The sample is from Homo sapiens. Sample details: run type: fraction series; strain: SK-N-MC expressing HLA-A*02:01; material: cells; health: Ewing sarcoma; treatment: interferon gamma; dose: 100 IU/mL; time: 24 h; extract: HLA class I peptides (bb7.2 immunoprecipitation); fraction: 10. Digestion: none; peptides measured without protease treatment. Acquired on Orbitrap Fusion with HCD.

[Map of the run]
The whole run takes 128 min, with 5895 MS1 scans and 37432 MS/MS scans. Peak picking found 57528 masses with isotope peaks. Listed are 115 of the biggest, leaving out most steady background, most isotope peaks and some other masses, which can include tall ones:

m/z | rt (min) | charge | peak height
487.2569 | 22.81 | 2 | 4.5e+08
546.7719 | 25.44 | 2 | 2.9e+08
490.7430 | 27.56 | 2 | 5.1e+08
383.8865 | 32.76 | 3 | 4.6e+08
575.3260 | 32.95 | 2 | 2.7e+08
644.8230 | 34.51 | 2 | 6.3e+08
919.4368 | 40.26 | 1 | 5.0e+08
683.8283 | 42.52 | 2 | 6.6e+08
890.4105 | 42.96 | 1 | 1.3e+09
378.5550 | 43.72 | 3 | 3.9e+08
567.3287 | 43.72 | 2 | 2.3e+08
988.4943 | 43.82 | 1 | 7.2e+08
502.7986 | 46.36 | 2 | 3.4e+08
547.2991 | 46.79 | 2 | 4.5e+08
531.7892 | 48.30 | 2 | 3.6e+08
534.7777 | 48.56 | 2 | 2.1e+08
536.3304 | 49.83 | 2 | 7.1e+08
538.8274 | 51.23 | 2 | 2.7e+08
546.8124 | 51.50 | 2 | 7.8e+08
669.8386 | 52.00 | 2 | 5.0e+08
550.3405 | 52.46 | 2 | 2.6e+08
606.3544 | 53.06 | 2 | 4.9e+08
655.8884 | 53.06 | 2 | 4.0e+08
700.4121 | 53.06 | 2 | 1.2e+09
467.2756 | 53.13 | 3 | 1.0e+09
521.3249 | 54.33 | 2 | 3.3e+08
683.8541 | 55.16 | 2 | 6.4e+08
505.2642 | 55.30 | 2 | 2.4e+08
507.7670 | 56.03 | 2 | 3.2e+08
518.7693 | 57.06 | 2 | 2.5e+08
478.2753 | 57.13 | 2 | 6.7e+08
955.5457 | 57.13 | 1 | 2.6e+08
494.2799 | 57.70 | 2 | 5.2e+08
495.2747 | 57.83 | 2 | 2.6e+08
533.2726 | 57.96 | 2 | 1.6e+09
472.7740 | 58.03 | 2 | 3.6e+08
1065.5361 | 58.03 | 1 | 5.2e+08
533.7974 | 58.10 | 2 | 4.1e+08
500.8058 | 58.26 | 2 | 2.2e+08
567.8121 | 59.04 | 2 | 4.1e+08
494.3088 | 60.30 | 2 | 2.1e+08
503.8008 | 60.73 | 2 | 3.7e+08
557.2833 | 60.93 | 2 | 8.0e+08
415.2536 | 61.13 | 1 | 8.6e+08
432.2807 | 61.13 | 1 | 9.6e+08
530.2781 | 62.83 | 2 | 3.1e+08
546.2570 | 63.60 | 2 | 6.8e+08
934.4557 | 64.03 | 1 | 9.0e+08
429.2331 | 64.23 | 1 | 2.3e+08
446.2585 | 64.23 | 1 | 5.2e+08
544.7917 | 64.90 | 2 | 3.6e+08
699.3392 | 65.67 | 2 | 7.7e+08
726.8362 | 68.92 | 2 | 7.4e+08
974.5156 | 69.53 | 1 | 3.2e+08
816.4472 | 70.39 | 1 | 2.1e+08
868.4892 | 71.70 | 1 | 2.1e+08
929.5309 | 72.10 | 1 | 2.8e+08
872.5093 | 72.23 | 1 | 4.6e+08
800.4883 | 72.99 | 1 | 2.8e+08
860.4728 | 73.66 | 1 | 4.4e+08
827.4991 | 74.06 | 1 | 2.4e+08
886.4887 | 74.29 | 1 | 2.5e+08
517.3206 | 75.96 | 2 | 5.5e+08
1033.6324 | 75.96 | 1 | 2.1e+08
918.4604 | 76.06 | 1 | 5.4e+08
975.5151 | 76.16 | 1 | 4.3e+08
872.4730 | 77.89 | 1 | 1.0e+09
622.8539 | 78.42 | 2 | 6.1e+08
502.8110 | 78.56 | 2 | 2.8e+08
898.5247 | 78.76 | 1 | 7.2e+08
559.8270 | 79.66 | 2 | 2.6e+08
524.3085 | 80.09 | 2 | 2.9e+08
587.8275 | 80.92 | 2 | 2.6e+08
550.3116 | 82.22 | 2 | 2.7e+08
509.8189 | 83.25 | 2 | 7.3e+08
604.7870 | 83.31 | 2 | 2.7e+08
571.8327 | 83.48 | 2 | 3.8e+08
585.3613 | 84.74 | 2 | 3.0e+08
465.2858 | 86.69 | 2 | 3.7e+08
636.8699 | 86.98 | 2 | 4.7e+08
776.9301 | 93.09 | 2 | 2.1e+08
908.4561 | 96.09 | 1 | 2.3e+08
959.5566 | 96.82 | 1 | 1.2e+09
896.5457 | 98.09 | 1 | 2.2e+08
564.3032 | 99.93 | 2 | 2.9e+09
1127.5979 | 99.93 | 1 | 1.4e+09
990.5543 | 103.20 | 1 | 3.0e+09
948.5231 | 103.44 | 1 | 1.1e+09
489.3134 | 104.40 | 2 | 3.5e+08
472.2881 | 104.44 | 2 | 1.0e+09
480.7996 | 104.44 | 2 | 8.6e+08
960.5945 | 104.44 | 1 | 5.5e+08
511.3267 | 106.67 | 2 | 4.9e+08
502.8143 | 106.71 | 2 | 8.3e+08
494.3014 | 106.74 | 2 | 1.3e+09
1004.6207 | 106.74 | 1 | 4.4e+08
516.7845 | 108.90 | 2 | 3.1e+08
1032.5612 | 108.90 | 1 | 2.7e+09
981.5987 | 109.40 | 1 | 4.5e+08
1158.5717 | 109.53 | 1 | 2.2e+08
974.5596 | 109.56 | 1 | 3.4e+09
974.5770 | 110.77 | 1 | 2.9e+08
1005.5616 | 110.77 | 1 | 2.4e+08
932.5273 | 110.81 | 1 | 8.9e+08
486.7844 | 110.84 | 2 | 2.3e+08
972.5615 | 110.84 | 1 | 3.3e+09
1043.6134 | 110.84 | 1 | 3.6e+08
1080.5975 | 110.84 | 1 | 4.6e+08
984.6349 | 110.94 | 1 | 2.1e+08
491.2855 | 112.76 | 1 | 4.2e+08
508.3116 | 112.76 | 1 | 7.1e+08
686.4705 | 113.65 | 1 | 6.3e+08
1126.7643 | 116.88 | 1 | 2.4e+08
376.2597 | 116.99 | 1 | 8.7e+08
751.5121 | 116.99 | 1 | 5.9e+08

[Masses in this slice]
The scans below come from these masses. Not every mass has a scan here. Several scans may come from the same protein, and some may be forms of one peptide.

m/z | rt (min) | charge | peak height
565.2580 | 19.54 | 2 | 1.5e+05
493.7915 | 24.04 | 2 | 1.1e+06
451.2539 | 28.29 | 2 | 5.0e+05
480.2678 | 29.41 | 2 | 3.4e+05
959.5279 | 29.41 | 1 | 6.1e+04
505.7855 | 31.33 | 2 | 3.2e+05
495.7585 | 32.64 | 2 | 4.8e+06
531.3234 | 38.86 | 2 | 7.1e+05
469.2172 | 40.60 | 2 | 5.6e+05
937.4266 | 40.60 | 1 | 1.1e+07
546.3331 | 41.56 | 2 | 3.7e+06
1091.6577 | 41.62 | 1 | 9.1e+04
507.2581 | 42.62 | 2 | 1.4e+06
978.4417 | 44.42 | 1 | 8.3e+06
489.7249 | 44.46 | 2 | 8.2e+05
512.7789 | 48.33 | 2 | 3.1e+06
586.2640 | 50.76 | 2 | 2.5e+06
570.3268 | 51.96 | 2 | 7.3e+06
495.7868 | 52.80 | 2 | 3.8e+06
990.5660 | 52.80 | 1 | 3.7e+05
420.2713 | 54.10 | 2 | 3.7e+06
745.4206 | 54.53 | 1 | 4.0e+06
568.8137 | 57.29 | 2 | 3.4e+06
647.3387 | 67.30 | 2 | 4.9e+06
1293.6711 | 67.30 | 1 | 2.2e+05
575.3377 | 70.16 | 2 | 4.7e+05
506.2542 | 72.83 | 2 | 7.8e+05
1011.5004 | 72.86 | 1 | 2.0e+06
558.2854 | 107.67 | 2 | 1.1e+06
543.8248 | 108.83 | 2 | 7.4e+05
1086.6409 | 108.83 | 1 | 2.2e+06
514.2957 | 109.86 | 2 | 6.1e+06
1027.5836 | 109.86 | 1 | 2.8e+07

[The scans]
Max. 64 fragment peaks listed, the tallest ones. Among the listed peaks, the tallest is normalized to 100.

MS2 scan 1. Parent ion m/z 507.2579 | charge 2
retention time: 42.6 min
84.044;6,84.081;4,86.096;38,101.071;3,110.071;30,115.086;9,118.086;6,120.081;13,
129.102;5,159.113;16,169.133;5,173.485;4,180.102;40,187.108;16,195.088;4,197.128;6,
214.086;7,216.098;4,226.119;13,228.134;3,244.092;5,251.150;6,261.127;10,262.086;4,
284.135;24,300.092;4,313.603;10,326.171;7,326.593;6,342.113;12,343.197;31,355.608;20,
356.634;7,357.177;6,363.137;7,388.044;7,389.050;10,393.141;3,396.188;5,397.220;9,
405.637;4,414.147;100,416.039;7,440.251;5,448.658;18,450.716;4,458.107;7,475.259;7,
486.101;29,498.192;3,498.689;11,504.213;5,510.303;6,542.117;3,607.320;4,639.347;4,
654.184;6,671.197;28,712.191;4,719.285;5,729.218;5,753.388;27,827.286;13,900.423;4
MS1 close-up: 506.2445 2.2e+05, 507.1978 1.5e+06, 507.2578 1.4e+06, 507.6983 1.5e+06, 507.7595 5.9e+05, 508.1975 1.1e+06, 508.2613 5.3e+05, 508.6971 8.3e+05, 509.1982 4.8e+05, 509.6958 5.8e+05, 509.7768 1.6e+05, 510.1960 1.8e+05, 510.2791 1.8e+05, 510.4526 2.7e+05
Ranking: {"LM(+15.99)NEILHGA": "near certain"}
From: N-acetyltaurine hydrolase (PTER, Q96BW5)
Peak annotations:
  84.04 Imm-E-H2O
  86.10 Imm-L/I
  110.07 Imm-H
  197.13 b2-CH4SO
  261.13 b2
  284.14 y3
  357.18 int(NEI)
  397.22 y4
  450.72 y8 2+
  475.26 precursor-CH4SO 2+
  504.21 b4
  510.30 y5
  639.35 y6
  753.39 y7
  900.42 y8

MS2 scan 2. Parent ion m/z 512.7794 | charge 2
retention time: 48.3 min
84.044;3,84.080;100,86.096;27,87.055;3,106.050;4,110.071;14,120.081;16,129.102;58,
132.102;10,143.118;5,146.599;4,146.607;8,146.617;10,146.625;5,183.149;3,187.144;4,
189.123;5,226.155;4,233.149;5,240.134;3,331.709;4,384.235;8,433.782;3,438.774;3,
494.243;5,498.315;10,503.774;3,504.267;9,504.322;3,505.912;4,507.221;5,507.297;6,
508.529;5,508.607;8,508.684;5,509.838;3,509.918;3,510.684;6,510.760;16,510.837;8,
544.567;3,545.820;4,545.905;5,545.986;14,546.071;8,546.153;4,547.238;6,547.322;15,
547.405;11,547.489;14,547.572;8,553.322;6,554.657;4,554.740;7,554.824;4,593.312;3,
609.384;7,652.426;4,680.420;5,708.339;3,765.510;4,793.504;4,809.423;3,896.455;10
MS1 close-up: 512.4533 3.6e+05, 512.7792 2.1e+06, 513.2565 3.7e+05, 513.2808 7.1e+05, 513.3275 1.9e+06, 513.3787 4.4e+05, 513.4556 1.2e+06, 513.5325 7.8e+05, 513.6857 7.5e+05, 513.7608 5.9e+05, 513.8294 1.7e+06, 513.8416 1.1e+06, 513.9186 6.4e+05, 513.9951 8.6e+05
Ranking: {"KSMKFVDGL": "likely", "KPPGMDPIGI": "long shot"}
Different peptides fit this precursor.
From: Small ribosomal subunit protein uS3 (RPS3, P23396), if the peptide is right
Peak annotations (first sequence):
  84.08 Imm-K-NH3
  86.10 Imm-L/I
  120.08 Imm-F
  132.10 y1
  189.12 y2
  503.77 precursor-H2O 2+
  504.27 precursor-NH3 2+
  809.42 y7
  896.46 y8
Likely co-fragmented peptide: RLNPKALTL, charge 2, m/z 513.33; its peaks: y2 233.15, b3 384.24, b5 609.38, b6 680.42, b7 793.50

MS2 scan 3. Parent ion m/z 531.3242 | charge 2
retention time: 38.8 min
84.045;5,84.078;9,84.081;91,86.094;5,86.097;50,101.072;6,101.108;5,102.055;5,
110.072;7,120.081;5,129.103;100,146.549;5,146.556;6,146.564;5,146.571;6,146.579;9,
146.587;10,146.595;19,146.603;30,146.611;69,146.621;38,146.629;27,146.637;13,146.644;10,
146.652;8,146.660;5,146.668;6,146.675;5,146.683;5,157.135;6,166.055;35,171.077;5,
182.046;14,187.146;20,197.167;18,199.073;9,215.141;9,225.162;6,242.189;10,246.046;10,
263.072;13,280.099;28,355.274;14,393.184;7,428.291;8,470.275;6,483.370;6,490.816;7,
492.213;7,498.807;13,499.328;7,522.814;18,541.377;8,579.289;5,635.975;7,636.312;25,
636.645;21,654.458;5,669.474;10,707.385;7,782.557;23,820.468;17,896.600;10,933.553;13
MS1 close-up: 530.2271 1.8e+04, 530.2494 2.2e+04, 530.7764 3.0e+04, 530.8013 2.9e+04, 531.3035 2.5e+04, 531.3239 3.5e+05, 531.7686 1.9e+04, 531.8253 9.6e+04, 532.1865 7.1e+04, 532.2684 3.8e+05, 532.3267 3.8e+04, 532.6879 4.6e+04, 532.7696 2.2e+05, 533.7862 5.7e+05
Ranking: {"KLIKSVINM(+15.99)": "near certain"}
From: Protein ECT2 (ECT2, Q9H8V3)
Peak annotations:
  84.08 Imm-K-NH3
  86.10 Imm-L/I
  101.11 a1
  102.06 y1-CH4SO
  166.06 y1
  225.16 b2-NH3
  242.19 b2
  263.07 y2-NH3
  280.10 y2
  355.27 b3
  393.18 y3
  428.29 int(IKSV)
  483.37 b4
  499.33 precursor-CH4SO 2+
  522.81 precursor-NH3 2+
  579.29 y5
  669.47 b6
  707.39 y6
  782.56 b7
  820.47 y7
  896.60 b8
  933.55 y8

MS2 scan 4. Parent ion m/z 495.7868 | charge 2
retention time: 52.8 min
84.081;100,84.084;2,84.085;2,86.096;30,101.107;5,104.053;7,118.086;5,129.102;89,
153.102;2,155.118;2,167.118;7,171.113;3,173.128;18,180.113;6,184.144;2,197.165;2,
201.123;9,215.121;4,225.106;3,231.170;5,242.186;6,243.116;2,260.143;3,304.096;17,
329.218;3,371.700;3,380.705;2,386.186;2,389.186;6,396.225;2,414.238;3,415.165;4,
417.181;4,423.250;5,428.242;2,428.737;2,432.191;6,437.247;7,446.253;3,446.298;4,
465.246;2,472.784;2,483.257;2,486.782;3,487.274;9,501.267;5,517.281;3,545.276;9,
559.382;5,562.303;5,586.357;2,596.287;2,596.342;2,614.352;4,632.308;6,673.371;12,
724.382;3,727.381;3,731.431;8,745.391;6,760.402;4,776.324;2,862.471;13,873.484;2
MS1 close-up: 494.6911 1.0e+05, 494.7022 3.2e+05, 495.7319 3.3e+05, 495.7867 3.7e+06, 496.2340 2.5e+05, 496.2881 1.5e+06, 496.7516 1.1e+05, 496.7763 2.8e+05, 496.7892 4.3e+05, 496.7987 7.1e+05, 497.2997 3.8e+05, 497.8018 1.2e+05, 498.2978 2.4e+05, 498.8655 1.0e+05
Ranking: {"KMGDLKSLV": "near certain"}
From: Intraflagellar transport protein 122 homolog (IFT122, Q9HBG6)
Peak annotations:
  84.08 Imm-K-NH3
  86.10 Imm-L/I
  101.11 a1
  104.05 Imm-M
  118.09 y1
  231.17 y2
  243.12 b2-NH3
  260.14 b2
  304.10 int(MGD)
  329.22 int(LKS)
  371.70 b7-H2O 2+
  380.71 b7 2+
  414.24 int(GDLK)
  415.17 b4-NH3
  417.18 int(MGDL)
  428.24 b8-H2O 2+
  428.74 b8-NH3 2+
  432.19 b4
  437.25 b8 2+
  446.30 y4
  486.78 precursor-H2O 2+
  487.27 precursor-NH3 2+
  517.28 a5
  545.28 b5
  559.38 y5
  673.37 b6
  731.43 y7
  760.40 b7
  862.47 y8
  873.48 b8

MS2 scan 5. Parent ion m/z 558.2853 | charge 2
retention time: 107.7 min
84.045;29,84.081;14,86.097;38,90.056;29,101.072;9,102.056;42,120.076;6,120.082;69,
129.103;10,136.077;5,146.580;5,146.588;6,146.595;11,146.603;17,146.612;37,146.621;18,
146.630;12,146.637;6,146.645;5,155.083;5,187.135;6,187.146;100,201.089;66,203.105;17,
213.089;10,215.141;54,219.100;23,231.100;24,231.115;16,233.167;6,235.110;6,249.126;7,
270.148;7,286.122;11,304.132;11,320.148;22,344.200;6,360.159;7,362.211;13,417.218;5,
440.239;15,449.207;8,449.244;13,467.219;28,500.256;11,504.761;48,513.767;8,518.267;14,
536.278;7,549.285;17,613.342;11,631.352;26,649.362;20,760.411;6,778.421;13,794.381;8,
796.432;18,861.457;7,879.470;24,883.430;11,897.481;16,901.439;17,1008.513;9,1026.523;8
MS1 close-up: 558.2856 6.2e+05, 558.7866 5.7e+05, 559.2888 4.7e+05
Ranking: {"TLFSSIFTEA": "near certain"}
From: Lymphocyte antigen 96 (LY96, Q9Y6Y9)
Peak annotations:
  84.05 Imm-E-H2O
  86.10 Imm-L/I
  90.06 y1
  102.06 Imm-E
  120.08 Imm-F
  187.15 a2
  201.09 y2-H2O
  203.11 int(TE-CO)
  213.09 int(TE-H2O)
  215.14 b2
  219.10 y2
  231.10 int(TE)
  231.12 int(FT-H2O)
  235.11 int(FS)
  249.13 int(FT)
  320.15 y3
  344.20 b3-H2O
  362.21 b3
  449.21 y4-H2O
  449.24 b4
  467.22 y4
  518.27 b5-H2O
  536.28 b5
  549.29 precursor-H2O 2+
  631.35 b6-H2O
  649.36 b6
  778.42 b7-H2O
  796.43 b7
  879.47 b8-H2O
  883.43 y8-H2O
  897.48 b8
  901.44 y8
  1008.51 b9-H2O
  1026.52 b9

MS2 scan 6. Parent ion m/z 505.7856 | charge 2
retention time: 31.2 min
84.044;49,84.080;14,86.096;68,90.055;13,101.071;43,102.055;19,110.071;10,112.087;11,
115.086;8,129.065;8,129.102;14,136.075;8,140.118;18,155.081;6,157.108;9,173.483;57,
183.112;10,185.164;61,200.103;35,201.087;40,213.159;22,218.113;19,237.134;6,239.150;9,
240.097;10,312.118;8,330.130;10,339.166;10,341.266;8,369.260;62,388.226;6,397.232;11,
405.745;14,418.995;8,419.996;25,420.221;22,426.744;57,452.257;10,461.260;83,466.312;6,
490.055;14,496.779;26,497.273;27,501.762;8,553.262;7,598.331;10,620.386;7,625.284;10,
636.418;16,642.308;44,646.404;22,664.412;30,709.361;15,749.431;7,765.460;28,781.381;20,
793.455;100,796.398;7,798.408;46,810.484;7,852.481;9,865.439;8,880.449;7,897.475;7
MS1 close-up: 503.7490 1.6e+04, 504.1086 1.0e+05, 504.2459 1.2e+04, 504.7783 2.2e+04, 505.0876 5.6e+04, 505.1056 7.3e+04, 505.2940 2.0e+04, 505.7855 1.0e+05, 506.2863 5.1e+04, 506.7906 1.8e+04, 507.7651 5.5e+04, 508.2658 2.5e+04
Ranking: {"LVRPPTEQA": "near certain"}
From: Protein ECT2 (ECT2, Q9H8V3)
Peak annotations:
  84.04 Imm-E-H2O
  86.10 Imm-L/I
  90.06 y1
  101.07 Imm-Q
  102.06 Imm-E
  112.09 Imm-R-NH3
  185.16 a2
  200.10 y2-H2O
  201.09 y2-NH3
  213.16 b2
  218.11 y2
  330.13 y3-NH3
  341.27 a3
  369.26 b3
  388.23 b7-H2O 2+
  397.23 b7 2+
  452.26 b8-H2O 2+
  461.26 b8 2+
  466.31 b4
  496.78 precursor-H2O 2+
  497.27 precursor-NH3 2+
  553.26 int(PPTEQ)
  625.28 y6-NH3
  636.42 a6
  642.31 y6
  646.40 b6-H2O
  664.41 b6
  765.46 a7
  781.38 y7-NH3
  793.46 b7
  798.41 y7
  880.45 y8-NH3
  897.48 y8

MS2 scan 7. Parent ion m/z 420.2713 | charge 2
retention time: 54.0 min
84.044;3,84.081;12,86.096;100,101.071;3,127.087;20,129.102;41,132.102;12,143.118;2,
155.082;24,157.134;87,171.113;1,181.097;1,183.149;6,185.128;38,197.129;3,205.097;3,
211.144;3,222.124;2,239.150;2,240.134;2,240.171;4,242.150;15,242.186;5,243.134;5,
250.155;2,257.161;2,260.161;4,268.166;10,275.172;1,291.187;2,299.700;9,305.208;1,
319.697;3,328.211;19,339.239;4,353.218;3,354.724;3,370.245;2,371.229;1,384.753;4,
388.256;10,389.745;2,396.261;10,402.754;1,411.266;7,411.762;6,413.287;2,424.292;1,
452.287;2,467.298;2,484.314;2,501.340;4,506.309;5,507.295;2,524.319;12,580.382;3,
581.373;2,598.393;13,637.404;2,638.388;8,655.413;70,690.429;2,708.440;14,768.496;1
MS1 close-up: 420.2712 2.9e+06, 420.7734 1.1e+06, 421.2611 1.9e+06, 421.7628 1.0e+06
Ranking: {"ALGPLKQI": "near certain"}
From: ER membrane protein complex subunit 4 (EMC4, Q5J8M3)
Peak annotations:
  84.04 Imm-Q-NH3
  84.08 Imm-K-NH3
  86.10 Imm-L/I
  101.07 Imm-Q
  127.09 int(GP-CO)
  132.10 y1
  143.12 int(LG-CO)
  155.08 int(GP)
  157.13 a2
  171.11 int(LG)
  183.15 int(PL-CO)
  185.13 b2
  211.14 int(PL)
  242.15 b3
  242.19 int(LK)
  243.13 y2-NH3
  257.16 int(KQ)
  260.16 y2
  268.17 int(LGP)
  291.19 y5-NH3 2+
  299.70 y5 2+
  319.70 y6-NH3 2+
  328.21 y6 2+
  339.24 int(PLK)
  354.72 b7 2+
  370.25 y3-H2O
  371.23 y3-NH3
  384.75 y7 2+
  388.26 y3
  396.26 int(GPLK)
  411.27 precursor-H2O 2+
  411.76 precursor-NH3 2+
  424.29 a5
  452.29 b5
  467.30 int(PLKQ)
  484.31 y4-NH3
  501.34 y4
  580.38 b6
  598.39 y5
  638.39 y6-NH3
  655.41 y6
  690.43 b7-H2O
  708.44 b7
  768.50 y7

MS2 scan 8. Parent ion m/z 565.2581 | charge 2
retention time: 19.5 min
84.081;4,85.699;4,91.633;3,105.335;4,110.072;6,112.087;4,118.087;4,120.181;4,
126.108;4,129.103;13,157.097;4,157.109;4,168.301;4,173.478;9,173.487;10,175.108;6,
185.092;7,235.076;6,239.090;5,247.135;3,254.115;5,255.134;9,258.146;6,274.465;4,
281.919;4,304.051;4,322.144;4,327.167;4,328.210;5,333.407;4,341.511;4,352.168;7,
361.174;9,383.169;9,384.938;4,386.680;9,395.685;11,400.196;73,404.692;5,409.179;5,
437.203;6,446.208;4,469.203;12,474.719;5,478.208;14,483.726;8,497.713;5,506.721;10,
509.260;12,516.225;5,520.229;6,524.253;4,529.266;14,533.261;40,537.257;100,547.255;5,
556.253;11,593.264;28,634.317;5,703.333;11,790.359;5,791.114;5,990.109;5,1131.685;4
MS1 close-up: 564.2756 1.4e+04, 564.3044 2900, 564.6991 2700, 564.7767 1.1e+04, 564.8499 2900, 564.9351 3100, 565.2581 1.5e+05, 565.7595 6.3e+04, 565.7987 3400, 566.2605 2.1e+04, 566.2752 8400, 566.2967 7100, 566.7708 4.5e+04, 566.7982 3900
Ranking: {"RQDHPSSM(+15.99)GV": "near certain"}
From: RNA-binding protein EWS (EWSR1, Q01844)
Peak annotations:
  110.07 Imm-H
  112.09 Imm-R-NH3
  118.09 y1
  157.10 y2-H2O
  175.11 y2
  185.09 int(PS)
  235.08 int(SM(+15.99))
  258.15 y3-CH4SO
  322.14 y3
  352.17 b6-H2O 2+
  361.17 b6 2+
  383.17 b3-NH3
  395.69 b7-H2O 2+
  400.20 b3
  404.69 b7 2+
  409.18 y4
  469.20 b8-H2O 2+
  478.21 b8 2+
  497.71 b9-H2O 2+
  506.72 b9 2+
  509.26 a4
  520.23 b4-NH3
  529.27 y6-CH4SO
  533.26 precursor-CH4SO 2+
  537.26 b4
  556.25 precursor-H2O 2+
  593.26 y6
  634.32 b5
  703.33 b6-H2O
  790.36 b7-H2O

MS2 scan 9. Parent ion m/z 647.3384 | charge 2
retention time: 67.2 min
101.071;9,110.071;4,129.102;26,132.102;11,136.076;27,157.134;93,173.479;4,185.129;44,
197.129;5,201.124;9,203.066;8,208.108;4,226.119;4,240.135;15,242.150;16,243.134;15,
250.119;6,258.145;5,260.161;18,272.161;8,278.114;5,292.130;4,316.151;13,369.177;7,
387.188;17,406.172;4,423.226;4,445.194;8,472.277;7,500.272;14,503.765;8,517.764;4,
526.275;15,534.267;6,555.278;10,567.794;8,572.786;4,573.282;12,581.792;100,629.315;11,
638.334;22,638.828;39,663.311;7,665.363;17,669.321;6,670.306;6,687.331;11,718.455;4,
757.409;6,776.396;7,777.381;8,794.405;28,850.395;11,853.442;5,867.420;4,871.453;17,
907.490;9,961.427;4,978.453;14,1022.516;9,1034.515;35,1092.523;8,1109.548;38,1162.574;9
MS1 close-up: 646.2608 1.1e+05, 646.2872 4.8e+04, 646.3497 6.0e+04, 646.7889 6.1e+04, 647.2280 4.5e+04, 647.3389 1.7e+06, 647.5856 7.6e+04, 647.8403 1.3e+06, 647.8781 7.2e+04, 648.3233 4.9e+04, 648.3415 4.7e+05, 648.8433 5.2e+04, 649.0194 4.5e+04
Ranking: {"ALSDIEKNYQL": "near certain"}
From: Serine/threonine-protein kinase Nek2 (NEK2, P51955)
Peak annotations:
  101.07 Imm-Q
  132.10 y1
  136.08 Imm-Y
  157.13 a2
  185.13 b2
  201.12 int(LS)
  203.07 int(SD)
  240.14 int(EK-H2O)
  242.15 y2-H2O
  243.13 y2-NH3
  250.12 int(NY-CO)
  258.15 int(EK)
  260.16 y2
  272.16 b3
  278.11 int(NY)
  292.13 int(YQ)
  316.15 int(LSD)
  369.18 b4-H2O
  387.19 b4
  406.17 int(NYQ)
  423.23 y3
  445.19 int(SDIE)
  472.28 a5
  500.27 b5
  517.76 b9 2+
  534.27 int(KNYQ)
  555.28 y9 2+
  572.79 b10-H2O 2+
  573.28 b10-NH3 2+
  581.79 b10 2+
  629.32 b6
  638.33 precursor-H2O 2+
  638.83 precursor-NH3 2+
  665.36 y5
  757.41 b7
  776.40 y6-H2O
  777.38 y6-NH3
  794.41 y6
  853.44 b8-H2O
  871.45 b8
  907.49 y7
  1022.52 y8
  1034.52 b9
  1092.52 y9-NH3
  1109.55 y9
  1162.57 b10

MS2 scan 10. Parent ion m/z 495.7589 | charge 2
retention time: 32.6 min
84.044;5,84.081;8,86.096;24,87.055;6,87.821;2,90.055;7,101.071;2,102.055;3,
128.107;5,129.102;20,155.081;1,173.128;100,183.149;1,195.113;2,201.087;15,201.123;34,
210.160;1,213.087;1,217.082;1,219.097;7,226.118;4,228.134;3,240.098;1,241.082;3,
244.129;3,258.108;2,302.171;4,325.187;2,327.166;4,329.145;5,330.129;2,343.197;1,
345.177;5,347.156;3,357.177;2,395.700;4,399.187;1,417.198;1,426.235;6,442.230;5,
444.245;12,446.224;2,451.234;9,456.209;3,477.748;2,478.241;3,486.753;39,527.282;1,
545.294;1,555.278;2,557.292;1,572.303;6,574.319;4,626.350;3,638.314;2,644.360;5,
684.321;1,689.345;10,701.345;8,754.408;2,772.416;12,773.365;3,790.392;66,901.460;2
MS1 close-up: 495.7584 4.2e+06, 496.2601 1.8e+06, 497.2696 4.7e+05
Ranking: {"SLTDKVQEA": "near certain"}
From: Histone-lysine N-methyltransferase 2A (KMT2A, Q03164)
Peak annotations:
  84.04 Imm-E-H2O
  84.08 Imm-K-NH3
  86.10 Imm-L/I
  90.06 y1
  101.07 Imm-Q
  102.06 Imm-E
  173.13 a2
  201.09 y2-H2O
  201.12 b2
  217.08 int(TD)
  219.10 y2
  228.13 int(VQ)
  240.10 int(QE-H2O)
  244.13 int(DK)
  258.11 int(QE)
  302.17 b3
  329.15 y3-H2O
  330.13 y3-NH3
  343.20 int(DKV)
  345.18 y6 2+
  347.16 y3
  357.18 int(VQE)
  395.70 y7 2+
  399.19 b4-H2O
  417.20 b4
  442.23 b8-H2O 2+
  444.25 int(TDKV)
  446.22 y4
  451.23 b8 2+
  486.75 precursor-H2O 2+
  527.28 b5-H2O
  545.29 b5
  557.29 y5-NH3
  574.32 y5
  626.35 b6-H2O
  644.36 b6
  689.35 y6
  754.41 b7-H2O
  772.42 b7
  773.37 y7-NH3
  790.39 y7
  901.46 b8

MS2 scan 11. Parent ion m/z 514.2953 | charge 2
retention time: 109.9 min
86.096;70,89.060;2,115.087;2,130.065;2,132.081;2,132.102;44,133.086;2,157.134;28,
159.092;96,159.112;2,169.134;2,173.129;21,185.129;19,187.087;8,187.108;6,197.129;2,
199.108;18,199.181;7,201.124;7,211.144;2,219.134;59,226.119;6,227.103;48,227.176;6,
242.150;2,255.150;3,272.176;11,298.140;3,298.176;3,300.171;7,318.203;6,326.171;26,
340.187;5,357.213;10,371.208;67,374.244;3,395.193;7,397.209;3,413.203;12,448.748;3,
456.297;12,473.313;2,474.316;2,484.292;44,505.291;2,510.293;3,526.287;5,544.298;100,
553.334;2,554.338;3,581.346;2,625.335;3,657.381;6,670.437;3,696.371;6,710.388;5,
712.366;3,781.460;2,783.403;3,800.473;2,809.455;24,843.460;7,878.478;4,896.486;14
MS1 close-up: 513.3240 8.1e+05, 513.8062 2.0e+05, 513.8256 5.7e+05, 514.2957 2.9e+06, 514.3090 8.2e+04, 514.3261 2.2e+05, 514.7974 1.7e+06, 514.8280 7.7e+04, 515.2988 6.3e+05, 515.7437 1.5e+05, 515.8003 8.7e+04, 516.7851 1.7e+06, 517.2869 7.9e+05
Ranking: {"ALWIPEVSI": "near certain"}
From: Protein Jade-1 (JADE1, Q6IE81) (or a close relative)
Peak annotations:
  86.10 Imm-L/I
  132.10 y1
  157.13 a2
  159.09 Imm-W
  159.11 int(VS-CO)
  185.13 b2
  187.11 int(VS)
  199.11 int(PE-CO)
  201.12 y2-H2O
  211.14 int(IP)
  219.13 y2
  227.10 int(PE)
  272.18 int(LW-CO)
  300.17 int(LW)
  318.20 y3
  326.17 int(PEV)
  340.19 int(IPE)
  371.21 b3
  413.20 int(PEVS)
  456.30 a4
  484.29 b4
  505.29 precursor-H2O 2+
  526.29 y5-H2O
  544.30 y5
  581.35 b5
  657.38 y6
  710.39 b6
  781.46 a7
  809.46 b7
  843.46 y7
  878.48 b8-H2O
  896.49 b8
Likely co-fragmented peptide: IIFVPVPQL, charge 2, m/z 513.32; its peaks: b2 227.18, y3 357.21, b3 374.24, b4 473.31, y5 553.33

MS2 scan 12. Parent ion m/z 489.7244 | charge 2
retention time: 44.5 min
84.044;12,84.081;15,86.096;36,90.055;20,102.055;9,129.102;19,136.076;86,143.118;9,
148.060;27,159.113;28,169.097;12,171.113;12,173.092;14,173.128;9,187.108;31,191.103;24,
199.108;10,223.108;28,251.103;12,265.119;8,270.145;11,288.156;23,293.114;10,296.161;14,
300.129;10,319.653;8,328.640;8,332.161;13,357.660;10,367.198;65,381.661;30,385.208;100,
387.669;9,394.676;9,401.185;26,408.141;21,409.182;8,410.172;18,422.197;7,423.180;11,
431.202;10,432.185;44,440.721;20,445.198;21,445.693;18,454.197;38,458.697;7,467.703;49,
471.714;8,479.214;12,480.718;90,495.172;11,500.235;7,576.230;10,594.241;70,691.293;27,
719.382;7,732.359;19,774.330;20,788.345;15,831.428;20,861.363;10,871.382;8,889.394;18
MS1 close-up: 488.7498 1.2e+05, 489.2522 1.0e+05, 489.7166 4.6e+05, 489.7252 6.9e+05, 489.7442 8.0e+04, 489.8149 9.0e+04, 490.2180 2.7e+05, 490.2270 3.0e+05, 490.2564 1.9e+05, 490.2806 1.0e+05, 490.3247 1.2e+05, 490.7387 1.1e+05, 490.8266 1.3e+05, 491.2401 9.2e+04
Ranking: {"VSYEDPPTA": "near certain"}
From: RNA-binding protein EWS (EWSR1, Q01844)
Peak annotations:
  84.04 Imm-E-H2O
  90.06 y1
  102.06 Imm-E
  136.08 Imm-Y
  159.11 a2
  169.10 b2-H2O
  171.11 int(PT-CO)
  173.09 y2-H2O
  187.11 b2
  191.10 y2
  199.11 int(PT)
  223.11 int(SY-CO)
  251.10 int(SY)
  265.12 int(YE-CO)
  270.15 y3-H2O
  288.16 y3
  293.11 int(YE)
  296.16 int(PPT)
  332.16 b3-H2O
  367.20 y4-H2O
  385.21 y4
  408.14 int(YED)
  479.21 b4
  480.72 precursor-H2O 2+
  495.17 int(SYED)
  500.24 y5
  576.23 b5-H2O
  594.24 b5
  691.29 b6
  774.33 y7-H2O
  788.35 b7
  861.36 y8-H2O
  871.38 b8-H2O
  889.39 b8

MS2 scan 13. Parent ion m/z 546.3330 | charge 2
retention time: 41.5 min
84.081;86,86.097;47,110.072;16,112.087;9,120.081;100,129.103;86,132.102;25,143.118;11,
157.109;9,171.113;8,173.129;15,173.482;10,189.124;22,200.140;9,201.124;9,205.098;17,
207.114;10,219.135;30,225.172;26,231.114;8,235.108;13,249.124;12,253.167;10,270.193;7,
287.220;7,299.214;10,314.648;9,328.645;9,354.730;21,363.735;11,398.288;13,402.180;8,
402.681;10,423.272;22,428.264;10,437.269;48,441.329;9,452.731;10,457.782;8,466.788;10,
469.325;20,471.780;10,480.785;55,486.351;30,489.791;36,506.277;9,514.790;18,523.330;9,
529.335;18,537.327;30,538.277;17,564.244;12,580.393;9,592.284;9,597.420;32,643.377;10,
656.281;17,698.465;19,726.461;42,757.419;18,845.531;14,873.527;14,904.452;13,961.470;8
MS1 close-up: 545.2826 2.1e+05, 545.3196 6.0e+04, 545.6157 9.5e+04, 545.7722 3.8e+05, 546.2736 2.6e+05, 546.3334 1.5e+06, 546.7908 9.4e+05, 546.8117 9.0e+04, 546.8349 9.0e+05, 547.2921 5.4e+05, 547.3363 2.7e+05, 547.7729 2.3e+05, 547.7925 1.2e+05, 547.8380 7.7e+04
Ranking: {"RLKAKEFSL": "near certain"}
From: Paired mesoderm homeobox protein 2 (PRRX2, Q99811)
Peak annotations:
  84.08 Imm-K-NH3
  86.10 Imm-L/I
  112.09 Imm-R-NH3
  120.08 Imm-F
  132.10 y1
  200.14 int(KA)
  201.12 y2-H2O
  207.11 int(FS-CO)
  219.14 y2
  235.11 int(FS)
  253.17 b2-NH3
  270.19 b2
  299.21 b5 2+
  354.73 b6-H2O 2+
  363.74 b6 2+
  398.29 b3
  428.26 b7-H2O 2+
  437.27 b7 2+
  441.33 a4
  469.33 b4
  471.78 b8-H2O 2+
  480.79 b8 2+
  537.33 precursor-H2O 2+
  580.39 b5-NH3
  597.42 b5
  698.47 a6
  726.46 b6
  845.53 a7
  873.53 b7
Likely co-fragmented peptide: KLSSINNM(+15.99)GL, charge 2, m/z 546.79; its peaks: y2 189.12, b5 529.34, y5 564.24, b6 643.38, b7 757.42, b8 904.45

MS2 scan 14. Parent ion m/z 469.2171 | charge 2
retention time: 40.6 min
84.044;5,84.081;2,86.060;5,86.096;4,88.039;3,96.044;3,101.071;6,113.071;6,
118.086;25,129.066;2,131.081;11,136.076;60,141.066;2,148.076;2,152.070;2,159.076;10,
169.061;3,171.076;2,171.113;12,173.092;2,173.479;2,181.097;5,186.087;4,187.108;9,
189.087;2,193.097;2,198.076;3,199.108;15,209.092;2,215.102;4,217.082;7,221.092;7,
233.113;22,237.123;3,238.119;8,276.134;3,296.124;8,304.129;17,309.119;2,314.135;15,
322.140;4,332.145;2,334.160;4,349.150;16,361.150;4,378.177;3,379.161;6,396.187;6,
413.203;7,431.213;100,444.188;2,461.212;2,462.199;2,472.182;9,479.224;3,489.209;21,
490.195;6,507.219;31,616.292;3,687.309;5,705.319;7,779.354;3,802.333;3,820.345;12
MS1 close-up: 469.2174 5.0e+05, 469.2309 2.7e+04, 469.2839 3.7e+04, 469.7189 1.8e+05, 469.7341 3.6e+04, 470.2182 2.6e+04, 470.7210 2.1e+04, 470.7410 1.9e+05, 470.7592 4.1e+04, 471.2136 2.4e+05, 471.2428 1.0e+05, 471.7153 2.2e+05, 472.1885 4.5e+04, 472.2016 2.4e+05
Ranking: {"GTYGQPTDV": "near certain"}
From: RNA-binding protein EWS (EWSR1, Q01844)
Peak annotations:
  84.04 Imm-Q-NH3
  88.04 Imm-D
  101.07 Imm-Q
  118.09 y1
  131.08 a2
  136.08 Imm-Y
  141.07 b2-H2O
  159.08 b2
  171.11 int(PT-CO)
  181.10 int(PT-H2O)
  186.09 int(GQ)
  189.09 int(TD-CO)
  193.10 int(YG-CO)
  199.11 int(PT)
  215.10 y2-H2O
  217.08 int(TD)
  221.09 int(YG)
  233.11 y2
  296.12 int(PTD-H2O)
  304.13 b3-H2O
  314.14 int(PTD)
  322.14 b3
  334.16 y3
  349.15 int(YGQ)
  361.15 b4-H2O
  379.16 b4
  413.20 y4-H2O
  431.21 y4
  479.22 a5
  489.21 b5-H2O
  490.20 b5-NH3
  507.22 b5
  616.29 y6
  687.31 b7-H2O
  705.32 b7
  779.35 y7
  802.33 b8-H2O
  820.35 b8

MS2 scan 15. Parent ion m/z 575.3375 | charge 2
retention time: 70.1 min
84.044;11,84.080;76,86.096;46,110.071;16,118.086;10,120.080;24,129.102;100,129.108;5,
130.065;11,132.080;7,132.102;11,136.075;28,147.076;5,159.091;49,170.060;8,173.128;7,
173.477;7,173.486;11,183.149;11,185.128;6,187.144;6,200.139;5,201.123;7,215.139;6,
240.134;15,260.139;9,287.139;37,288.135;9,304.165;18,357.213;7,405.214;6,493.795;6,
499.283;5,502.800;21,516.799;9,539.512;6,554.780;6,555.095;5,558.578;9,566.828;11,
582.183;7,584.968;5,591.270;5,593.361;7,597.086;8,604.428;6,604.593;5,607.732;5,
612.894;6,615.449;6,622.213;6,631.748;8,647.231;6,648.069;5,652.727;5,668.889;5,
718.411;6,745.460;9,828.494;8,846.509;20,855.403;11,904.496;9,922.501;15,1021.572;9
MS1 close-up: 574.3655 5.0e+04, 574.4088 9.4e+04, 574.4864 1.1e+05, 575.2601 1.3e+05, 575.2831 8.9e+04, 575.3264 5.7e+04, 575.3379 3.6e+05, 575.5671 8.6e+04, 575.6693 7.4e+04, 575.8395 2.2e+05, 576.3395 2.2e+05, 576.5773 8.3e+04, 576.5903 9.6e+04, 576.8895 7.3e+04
Ranking: {"KVEKFLTWV": "near certain"}
From: Trimethylguanosine synthase (TGS1, Q96RS0)
Peak annotations:
  84.04 Imm-E-H2O
  84.08 Imm-K-NH3
  86.10 Imm-L/I
  118.09 y1
  120.08 Imm-F
  159.09 Imm-W
  304.17 y2
  357.21 b3
  405.21 y3
  516.80 b8 2+
  566.83 precursor-NH3 2+
  745.46 b6
  828.49 b7-H2O
  846.51 b7
  904.50 y7-H2O
  922.50 y7
  1021.57 y8

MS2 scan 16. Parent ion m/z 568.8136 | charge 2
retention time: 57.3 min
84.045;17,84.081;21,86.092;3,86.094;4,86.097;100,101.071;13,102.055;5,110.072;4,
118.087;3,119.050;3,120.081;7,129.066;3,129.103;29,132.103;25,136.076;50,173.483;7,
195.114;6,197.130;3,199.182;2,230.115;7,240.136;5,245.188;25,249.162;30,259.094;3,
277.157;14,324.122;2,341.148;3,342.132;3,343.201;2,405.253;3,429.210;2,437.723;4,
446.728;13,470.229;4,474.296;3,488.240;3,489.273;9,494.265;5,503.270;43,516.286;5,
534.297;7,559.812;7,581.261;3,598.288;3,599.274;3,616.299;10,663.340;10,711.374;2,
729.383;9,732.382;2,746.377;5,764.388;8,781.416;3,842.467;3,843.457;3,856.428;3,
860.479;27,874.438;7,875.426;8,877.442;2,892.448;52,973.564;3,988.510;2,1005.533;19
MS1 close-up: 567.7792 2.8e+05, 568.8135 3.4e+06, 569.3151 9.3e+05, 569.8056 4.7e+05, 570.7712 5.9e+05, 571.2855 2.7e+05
Ranking: {"YLKEETQLL": "near certain"}
From: Origin recognition complex subunit 3 (ORC3, Q9UBD5)
Peak annotations:
  84.05 Imm-E-H2O
  84.08 Imm-K-NH3
  86.10 Imm-L/I
  101.07 Imm-Q
  102.06 Imm-E
  132.10 y1
  136.08 Imm-Y
  230.12 int(TQ)
  245.19 y2
  249.16 a2
  259.09 int(EE)
  277.16 b2
  343.20 int(TQL)
  405.25 b3
  437.72 b7-H2O 2+
  446.73 b7 2+
  474.30 y4
  488.24 int(KEET)
  494.27 b8-H2O 2+
  503.27 b8 2+
  516.29 b4-H2O
  534.30 b4
  559.81 precursor-H2O 2+
  663.34 b5
  732.38 y6
  746.38 b6-H2O
  764.39 b6
  842.47 y7-H2O
  843.46 y7-NH3
  860.48 y7
  874.44 b7-H2O
  875.43 b7-NH3
  892.45 b7
  973.56 y8
  988.51 b8-NH3
  1005.53 b8

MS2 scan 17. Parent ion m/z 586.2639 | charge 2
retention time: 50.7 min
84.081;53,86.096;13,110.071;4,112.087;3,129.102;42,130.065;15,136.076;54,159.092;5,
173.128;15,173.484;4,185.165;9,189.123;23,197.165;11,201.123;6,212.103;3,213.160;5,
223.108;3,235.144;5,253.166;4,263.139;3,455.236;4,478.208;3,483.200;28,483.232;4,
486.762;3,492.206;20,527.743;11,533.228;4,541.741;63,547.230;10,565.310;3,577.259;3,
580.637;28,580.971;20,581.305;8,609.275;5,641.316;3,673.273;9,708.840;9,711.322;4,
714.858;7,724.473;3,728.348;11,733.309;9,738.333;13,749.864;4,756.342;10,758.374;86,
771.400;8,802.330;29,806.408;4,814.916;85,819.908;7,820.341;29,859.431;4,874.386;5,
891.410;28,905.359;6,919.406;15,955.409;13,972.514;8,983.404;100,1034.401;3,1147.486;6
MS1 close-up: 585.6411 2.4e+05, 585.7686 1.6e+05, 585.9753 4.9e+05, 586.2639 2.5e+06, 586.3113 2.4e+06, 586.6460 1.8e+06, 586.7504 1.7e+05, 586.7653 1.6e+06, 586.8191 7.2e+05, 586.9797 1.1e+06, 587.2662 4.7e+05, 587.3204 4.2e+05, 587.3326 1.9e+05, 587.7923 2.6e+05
Ranking: {"RM(+15.99)NEWSYVA": "near certain"}
From: Kelch-like protein 9 (KLHL9, Q9P2J3)
Peak annotations:
  112.09 Imm-R-NH3
  136.08 Imm-Y
  159.09 Imm-W
  189.12 y2
  483.20 b7-H2O 2+
  483.23 b4-CH4SO
  492.21 b7 2+
  533.23 b8-NH3 2+
  541.74 b8 2+
  547.23 b4
  577.26 precursor-H2O 2+
  733.31 b5
  756.34 b6-CH4SO
  802.33 b6-H2O
  820.34 b6
  919.41 b7-CH4SO
  955.41 a7
  983.40 b7

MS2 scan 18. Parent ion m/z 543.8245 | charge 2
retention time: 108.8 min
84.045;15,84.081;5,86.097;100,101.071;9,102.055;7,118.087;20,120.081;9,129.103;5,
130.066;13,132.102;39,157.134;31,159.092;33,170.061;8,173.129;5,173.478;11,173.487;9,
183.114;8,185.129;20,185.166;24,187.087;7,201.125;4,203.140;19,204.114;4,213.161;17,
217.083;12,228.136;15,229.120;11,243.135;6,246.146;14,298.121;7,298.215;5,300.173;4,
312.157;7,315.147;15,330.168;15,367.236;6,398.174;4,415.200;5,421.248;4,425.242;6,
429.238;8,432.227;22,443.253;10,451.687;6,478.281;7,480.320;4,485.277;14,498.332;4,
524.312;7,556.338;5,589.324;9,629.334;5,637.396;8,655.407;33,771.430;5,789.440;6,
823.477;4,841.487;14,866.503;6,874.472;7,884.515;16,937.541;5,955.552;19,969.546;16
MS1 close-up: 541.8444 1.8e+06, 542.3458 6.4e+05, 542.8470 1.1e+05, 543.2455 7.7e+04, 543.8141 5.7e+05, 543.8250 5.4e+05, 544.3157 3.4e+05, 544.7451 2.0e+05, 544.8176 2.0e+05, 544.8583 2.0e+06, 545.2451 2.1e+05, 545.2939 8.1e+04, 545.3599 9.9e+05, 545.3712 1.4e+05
Ranking: {"ALLSLSGLEAI": "very likely"}
From: Beta-2-microglobulin (B2M, P61769)
Peak annotations:
  84.05 Imm-E-H2O
  86.10 Imm-L/I
  102.06 Imm-E
  132.10 y1
  157.13 a2
  185.13 b2
  203.14 y2
  298.22 b3
  367.24 b4-H2O
  480.32 b5-H2O
  498.33 b5
  589.32 y6
  771.43 y8-H2O
  789.44 y8
  866.50 b9-H2O
  884.52 b9
  937.54 b10-H2O
  955.55 b10
Likely co-fragmented peptide: VLSELLWQV, charge 2, m/z 543.81; its peaks: y1 118.09, b2 213.16, y2 246.15, b4 429.24, y3 432.23, b6 655.41, b7 841.49, y7 874.47, b8 969.55

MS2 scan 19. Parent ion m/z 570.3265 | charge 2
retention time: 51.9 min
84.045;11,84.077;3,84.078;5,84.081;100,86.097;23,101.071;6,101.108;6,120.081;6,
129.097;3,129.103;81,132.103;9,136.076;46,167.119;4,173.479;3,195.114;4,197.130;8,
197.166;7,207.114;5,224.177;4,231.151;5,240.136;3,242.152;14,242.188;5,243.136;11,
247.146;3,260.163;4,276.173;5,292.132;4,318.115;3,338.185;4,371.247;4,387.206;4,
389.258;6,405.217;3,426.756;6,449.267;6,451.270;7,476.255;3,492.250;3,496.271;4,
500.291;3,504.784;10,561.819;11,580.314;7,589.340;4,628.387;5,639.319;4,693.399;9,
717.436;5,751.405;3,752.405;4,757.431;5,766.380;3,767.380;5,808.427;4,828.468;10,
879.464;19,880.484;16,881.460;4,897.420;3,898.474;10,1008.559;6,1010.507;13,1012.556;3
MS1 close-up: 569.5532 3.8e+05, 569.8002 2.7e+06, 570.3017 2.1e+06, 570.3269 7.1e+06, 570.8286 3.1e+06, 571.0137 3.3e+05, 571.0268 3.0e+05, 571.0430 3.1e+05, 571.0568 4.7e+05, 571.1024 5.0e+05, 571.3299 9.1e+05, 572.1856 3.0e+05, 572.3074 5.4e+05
Ranking: {"KLFKEAYQI": "near certain"}
From: Intraflagellar transport protein 122 homolog (IFT122, Q9HBG6)
Peak annotations:
  84.05 Imm-E-H2O
  84.08 Imm-K-NH3
  86.10 Imm-L/I
  101.07 Imm-Q
  101.11 a1
  120.08 Imm-F
  132.10 y1
  136.08 Imm-Y
  224.18 b2-H2O
  242.15 y2-H2O
  242.19 b2
  243.14 y2-NH3
  260.16 y2
  371.25 b3-H2O
  389.26 b3
  405.22 y3-H2O
  476.26 y4-H2O
  492.25 int(KEAY)
  496.27 b8-NH3 2+
  504.78 b8 2+
  561.82 precursor-NH3 2+
  628.39 b5-H2O
  717.44 b6
  751.41 y6
  898.47 y7
  1008.56 b8
Likely co-fragmented peptide: KMADIEYRL, charge 2, m/z 569.80; its peaks: y3 451.27, y4 580.31, y5 693.40, y6 808.43, y7 879.46, y8 1010.51

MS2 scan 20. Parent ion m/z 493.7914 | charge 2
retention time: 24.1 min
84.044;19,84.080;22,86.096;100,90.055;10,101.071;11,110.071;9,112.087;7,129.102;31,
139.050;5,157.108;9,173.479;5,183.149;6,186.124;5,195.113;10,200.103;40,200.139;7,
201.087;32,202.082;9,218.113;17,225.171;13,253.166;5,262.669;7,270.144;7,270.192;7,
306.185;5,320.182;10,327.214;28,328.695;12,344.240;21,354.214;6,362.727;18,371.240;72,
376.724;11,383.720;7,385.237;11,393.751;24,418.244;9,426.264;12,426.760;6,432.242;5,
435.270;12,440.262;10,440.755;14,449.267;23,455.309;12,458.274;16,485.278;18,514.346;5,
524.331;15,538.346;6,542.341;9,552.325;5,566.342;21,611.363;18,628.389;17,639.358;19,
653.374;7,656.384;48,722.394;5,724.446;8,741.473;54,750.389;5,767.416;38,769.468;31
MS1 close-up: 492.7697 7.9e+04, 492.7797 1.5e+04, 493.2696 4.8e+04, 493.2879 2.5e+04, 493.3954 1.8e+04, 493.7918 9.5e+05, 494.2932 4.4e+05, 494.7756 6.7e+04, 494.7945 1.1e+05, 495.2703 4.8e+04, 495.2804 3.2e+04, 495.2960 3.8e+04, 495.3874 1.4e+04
Ranking: {"RLGKSNIQA": "near certain"}
From: Chromatin target of PRMT1 protein (CHTOP, Q9Y3Y2)
Peak annotations:
  84.04 Imm-Q-NH3
  84.08 Imm-K-NH3
  86.10 Imm-L/I
  90.06 y1
  101.07 Imm-Q
  112.09 Imm-R-NH3
  186.12 int(GK)
  200.10 y2-H2O
  201.09 y2-NH3
  202.08 int(SN)
  218.11 y2
  253.17 b2-NH3
  262.67 b5-H2O 2+
  270.19 b2
  320.18 b6-NH3 2+
  327.21 b3
  328.70 b6 2+
  376.72 b7-NH3 2+
  385.24 b7 2+
  440.26 b8-H2O 2+
  440.76 b8-NH3 2+
  449.27 b8 2+
  455.31 b4
  485.28 precursor-NH3 2+
  514.35 a5
  524.33 b5-H2O
  542.34 b5
  628.39 a6
  639.36 b6-NH3
  656.38 b6
  741.47 a7
  769.47 b7

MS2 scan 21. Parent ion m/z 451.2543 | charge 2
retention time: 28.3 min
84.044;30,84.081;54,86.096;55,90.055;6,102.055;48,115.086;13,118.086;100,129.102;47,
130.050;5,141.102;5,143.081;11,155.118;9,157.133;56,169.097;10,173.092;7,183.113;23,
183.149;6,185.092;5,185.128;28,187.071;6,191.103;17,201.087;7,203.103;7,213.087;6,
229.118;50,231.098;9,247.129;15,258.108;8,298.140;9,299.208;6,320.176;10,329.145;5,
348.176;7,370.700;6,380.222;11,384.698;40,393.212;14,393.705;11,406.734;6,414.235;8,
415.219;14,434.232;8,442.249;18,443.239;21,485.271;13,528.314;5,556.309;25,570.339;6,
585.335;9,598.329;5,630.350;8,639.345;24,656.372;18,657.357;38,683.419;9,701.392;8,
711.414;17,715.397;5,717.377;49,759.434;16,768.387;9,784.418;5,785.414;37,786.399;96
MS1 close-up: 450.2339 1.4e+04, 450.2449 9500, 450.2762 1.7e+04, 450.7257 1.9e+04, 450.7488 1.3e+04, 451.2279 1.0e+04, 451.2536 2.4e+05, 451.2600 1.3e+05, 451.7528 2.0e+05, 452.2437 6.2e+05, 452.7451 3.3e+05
Ranking: {"ALSSKPAEV": "very likely"}
From: Serine incorporator 5 (SERINC5, Q86VE9)
Peak annotations:
  84.04 Imm-E-H2O
  84.08 Imm-K-NH3
  86.10 Imm-L/I
  102.06 Imm-E
  118.09 y1
  157.13 a2
  185.13 b2
  229.12 y2-H2O
  247.13 y2
  298.14 int(PAE)
  415.22 y4
  442.25 precursor-H2O 2+
  630.35 y6
  717.38 y7
  784.42 b8

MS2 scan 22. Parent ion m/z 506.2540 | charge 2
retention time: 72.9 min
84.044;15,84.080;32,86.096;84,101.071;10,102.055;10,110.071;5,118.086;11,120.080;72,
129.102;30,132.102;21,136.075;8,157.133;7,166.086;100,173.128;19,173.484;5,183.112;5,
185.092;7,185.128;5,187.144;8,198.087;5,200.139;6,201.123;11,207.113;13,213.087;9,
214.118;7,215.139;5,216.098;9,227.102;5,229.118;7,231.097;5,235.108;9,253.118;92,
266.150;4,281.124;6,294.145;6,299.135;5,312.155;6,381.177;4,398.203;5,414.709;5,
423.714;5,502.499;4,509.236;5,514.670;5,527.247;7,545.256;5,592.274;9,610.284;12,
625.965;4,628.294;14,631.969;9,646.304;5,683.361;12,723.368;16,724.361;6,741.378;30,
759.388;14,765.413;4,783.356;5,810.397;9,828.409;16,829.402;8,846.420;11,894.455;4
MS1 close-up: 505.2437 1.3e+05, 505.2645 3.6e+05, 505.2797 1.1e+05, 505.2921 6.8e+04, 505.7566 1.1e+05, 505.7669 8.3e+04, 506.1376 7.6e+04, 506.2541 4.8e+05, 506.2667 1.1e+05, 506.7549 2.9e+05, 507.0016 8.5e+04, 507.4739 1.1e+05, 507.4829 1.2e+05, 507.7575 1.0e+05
Ranking: {"ETVNTTISF": "very likely"}
From: Lymphocyte antigen 96 (LY96, Q9Y6Y9)
Peak annotations:
  84.04 Imm-E-H2O
  86.10 Imm-L/I
  102.06 a1
  120.08 Imm-F
  166.09 y1
  173.13 int(TV-CO)
  183.11 int(TV-H2O)
  187.14 int(TI-CO)
  198.09 int(NT-H2O)
  201.12 int(TV)
  213.09 b2-H2O
  214.12 int(VN)
  215.14 int(TI)
  216.10 int(NT)
  231.10 b2
  235.11 y2-H2O
  253.12 y2
  312.16 b3-H2O
  527.25 b5-H2O
  545.26 b5
  628.29 b6-H2O
  646.30 b6
  741.38 b7-H2O
  759.39 b7
  828.41 b8-H2O
  846.42 b8

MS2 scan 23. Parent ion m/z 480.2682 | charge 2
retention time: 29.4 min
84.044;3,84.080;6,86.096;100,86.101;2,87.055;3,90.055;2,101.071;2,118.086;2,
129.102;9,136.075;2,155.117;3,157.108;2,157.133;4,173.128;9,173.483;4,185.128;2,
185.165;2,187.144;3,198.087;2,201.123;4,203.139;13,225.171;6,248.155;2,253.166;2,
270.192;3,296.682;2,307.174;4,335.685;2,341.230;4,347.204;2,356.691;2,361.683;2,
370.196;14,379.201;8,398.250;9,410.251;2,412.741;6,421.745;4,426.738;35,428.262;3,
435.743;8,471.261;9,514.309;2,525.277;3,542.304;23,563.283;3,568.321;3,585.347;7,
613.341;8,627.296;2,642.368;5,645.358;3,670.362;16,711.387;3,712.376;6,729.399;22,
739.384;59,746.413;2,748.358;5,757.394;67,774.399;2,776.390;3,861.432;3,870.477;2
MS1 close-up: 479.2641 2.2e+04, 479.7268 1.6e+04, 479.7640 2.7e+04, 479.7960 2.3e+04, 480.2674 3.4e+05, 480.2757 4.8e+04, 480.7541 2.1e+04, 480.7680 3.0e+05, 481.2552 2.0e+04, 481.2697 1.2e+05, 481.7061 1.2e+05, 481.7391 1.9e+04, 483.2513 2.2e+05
Ranking: {"RIASNAGSIA": "near certain"}
From: Large ribosomal subunit protein uL14 (RPL23, P62829)
Peak annotations:
  86.10 Imm-L/I
  87.06 Imm-N
  90.06 y1
  173.13 int(SI-CO)
  185.13 y2-H2O
  201.12 int(SI)
  203.14 y2
  253.17 b2-NH3
  270.19 b2
  307.17 b6 2+
  335.69 b7 2+
  341.23 b3
  370.20 b8-H2O 2+
  379.20 b8 2+
  410.25 b4-H2O
  426.74 b9-H2O 2+
  428.26 b4
  435.74 b9 2+
  471.26 precursor-H2O 2+
  514.31 a5
  525.28 b5-NH3
  542.30 b5
  585.35 a6
  613.34 b6
  642.37 a7
  670.36 b7
  729.40 a8
  739.38 b8-H2O
  757.39 b8
  870.48 b9

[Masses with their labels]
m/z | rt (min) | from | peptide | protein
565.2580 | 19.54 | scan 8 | RQDHPSSM(+15.99)GV | EWSR1
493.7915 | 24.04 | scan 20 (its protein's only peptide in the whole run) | RLGKSNIQA | CHTOP (rests on one peptide)
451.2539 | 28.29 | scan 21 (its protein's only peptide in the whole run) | ALSSKPAEV | SERINC5 (rests on one peptide)
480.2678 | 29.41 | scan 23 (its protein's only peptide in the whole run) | RIASNAGSIA | RPL23 (rests on one peptide)
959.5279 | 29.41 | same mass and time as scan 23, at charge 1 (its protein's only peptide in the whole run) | RIASNAGSIA | RPL23 (rests on one peptide)
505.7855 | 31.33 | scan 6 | LVRPPTEQA | ECT2
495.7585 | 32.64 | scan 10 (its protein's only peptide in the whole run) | SLTDKVQEA | KMT2A (rests on one peptide)
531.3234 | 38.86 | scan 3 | KLIKSVINM(+15.99) | ECT2
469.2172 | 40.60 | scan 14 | GTYGQPTDV | EWSR1
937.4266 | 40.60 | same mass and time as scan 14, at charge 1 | GTYGQPTDV | EWSR1
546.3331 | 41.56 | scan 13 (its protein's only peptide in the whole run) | RLKAKEFSL | PRRX2 (rests on one peptide)
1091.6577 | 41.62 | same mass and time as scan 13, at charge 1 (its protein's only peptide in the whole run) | RLKAKEFSL | PRRX2 (rests on one peptide)
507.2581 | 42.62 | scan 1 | LM(+15.99)NEILHGA | PTER
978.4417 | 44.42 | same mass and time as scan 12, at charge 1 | VSYEDPPTA | EWSR1
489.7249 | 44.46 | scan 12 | VSYEDPPTA | EWSR1
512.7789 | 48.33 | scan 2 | KSMKFVDGL (uncertain) | RPS3, if the peptide is right
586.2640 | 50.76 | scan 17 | RM(+15.99)NEWSYVA | KLHL9
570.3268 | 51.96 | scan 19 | KLFKEAYQI | IFT122
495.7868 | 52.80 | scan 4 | KMGDLKSLV | IFT122
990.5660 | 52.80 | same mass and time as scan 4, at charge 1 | KMGDLKSLV | IFT122
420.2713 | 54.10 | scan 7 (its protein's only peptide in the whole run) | ALGPLKQI | EMC4 (rests on one peptide)
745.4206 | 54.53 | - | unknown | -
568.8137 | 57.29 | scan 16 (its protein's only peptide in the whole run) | YLKEETQLL | ORC3 (rests on one peptide)
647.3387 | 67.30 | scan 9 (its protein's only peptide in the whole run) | ALSDIEKNYQL | NEK2 (rests on one peptide)
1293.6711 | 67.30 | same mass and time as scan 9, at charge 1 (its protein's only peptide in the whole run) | ALSDIEKNYQL | NEK2 (rests on one peptide)
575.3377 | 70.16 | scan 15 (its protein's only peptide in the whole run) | KVEKFLTWV | TGS1 (rests on one peptide)
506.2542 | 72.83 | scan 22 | ETVNTTISF | LY96
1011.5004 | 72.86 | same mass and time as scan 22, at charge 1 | ETVNTTISF | LY96
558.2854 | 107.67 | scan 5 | TLFSSIFTEA | LY96
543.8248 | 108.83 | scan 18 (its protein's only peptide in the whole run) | ALLSLSGLEAI | B2M (rests on one peptide)
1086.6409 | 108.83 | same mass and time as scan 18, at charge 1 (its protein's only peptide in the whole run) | ALLSLSGLEAI | B2M (rests on one peptide)
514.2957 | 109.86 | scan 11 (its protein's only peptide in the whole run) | ALWIPEVSI | JADE1 (or a close relative) (rests on one peptide)
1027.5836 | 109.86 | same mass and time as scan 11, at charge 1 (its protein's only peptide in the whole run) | ALWIPEVSI | JADE1 (or a close relative) (rests on one peptide)

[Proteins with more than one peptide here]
- Scans 3 and 6: 2 peptides of Protein ECT2 (ECT2, Q9H8V3). These scans cover residues 93-101 and 757-765 of its 914 residues.
- Scans 4 and 19: 2 peptides of Intraflagellar transport protein 122 homolog (IFT122, Q9HBG6). These scans cover residues 628-636 and 830-838 of its 1241 residues.
- Scans 5 and 22: 2 peptides of Lymphocyte antigen 96 (LY96, Q9Y6Y9). These scans cover residues 9-18 and 111-119 of its 160 residues.
- Scans 8, 12 and 14: 3 peptides of RNA-binding protein EWS (EWSR1, Q01844). These scans cover residues 42-50, 268-277 and 415-423 of its 656 residues.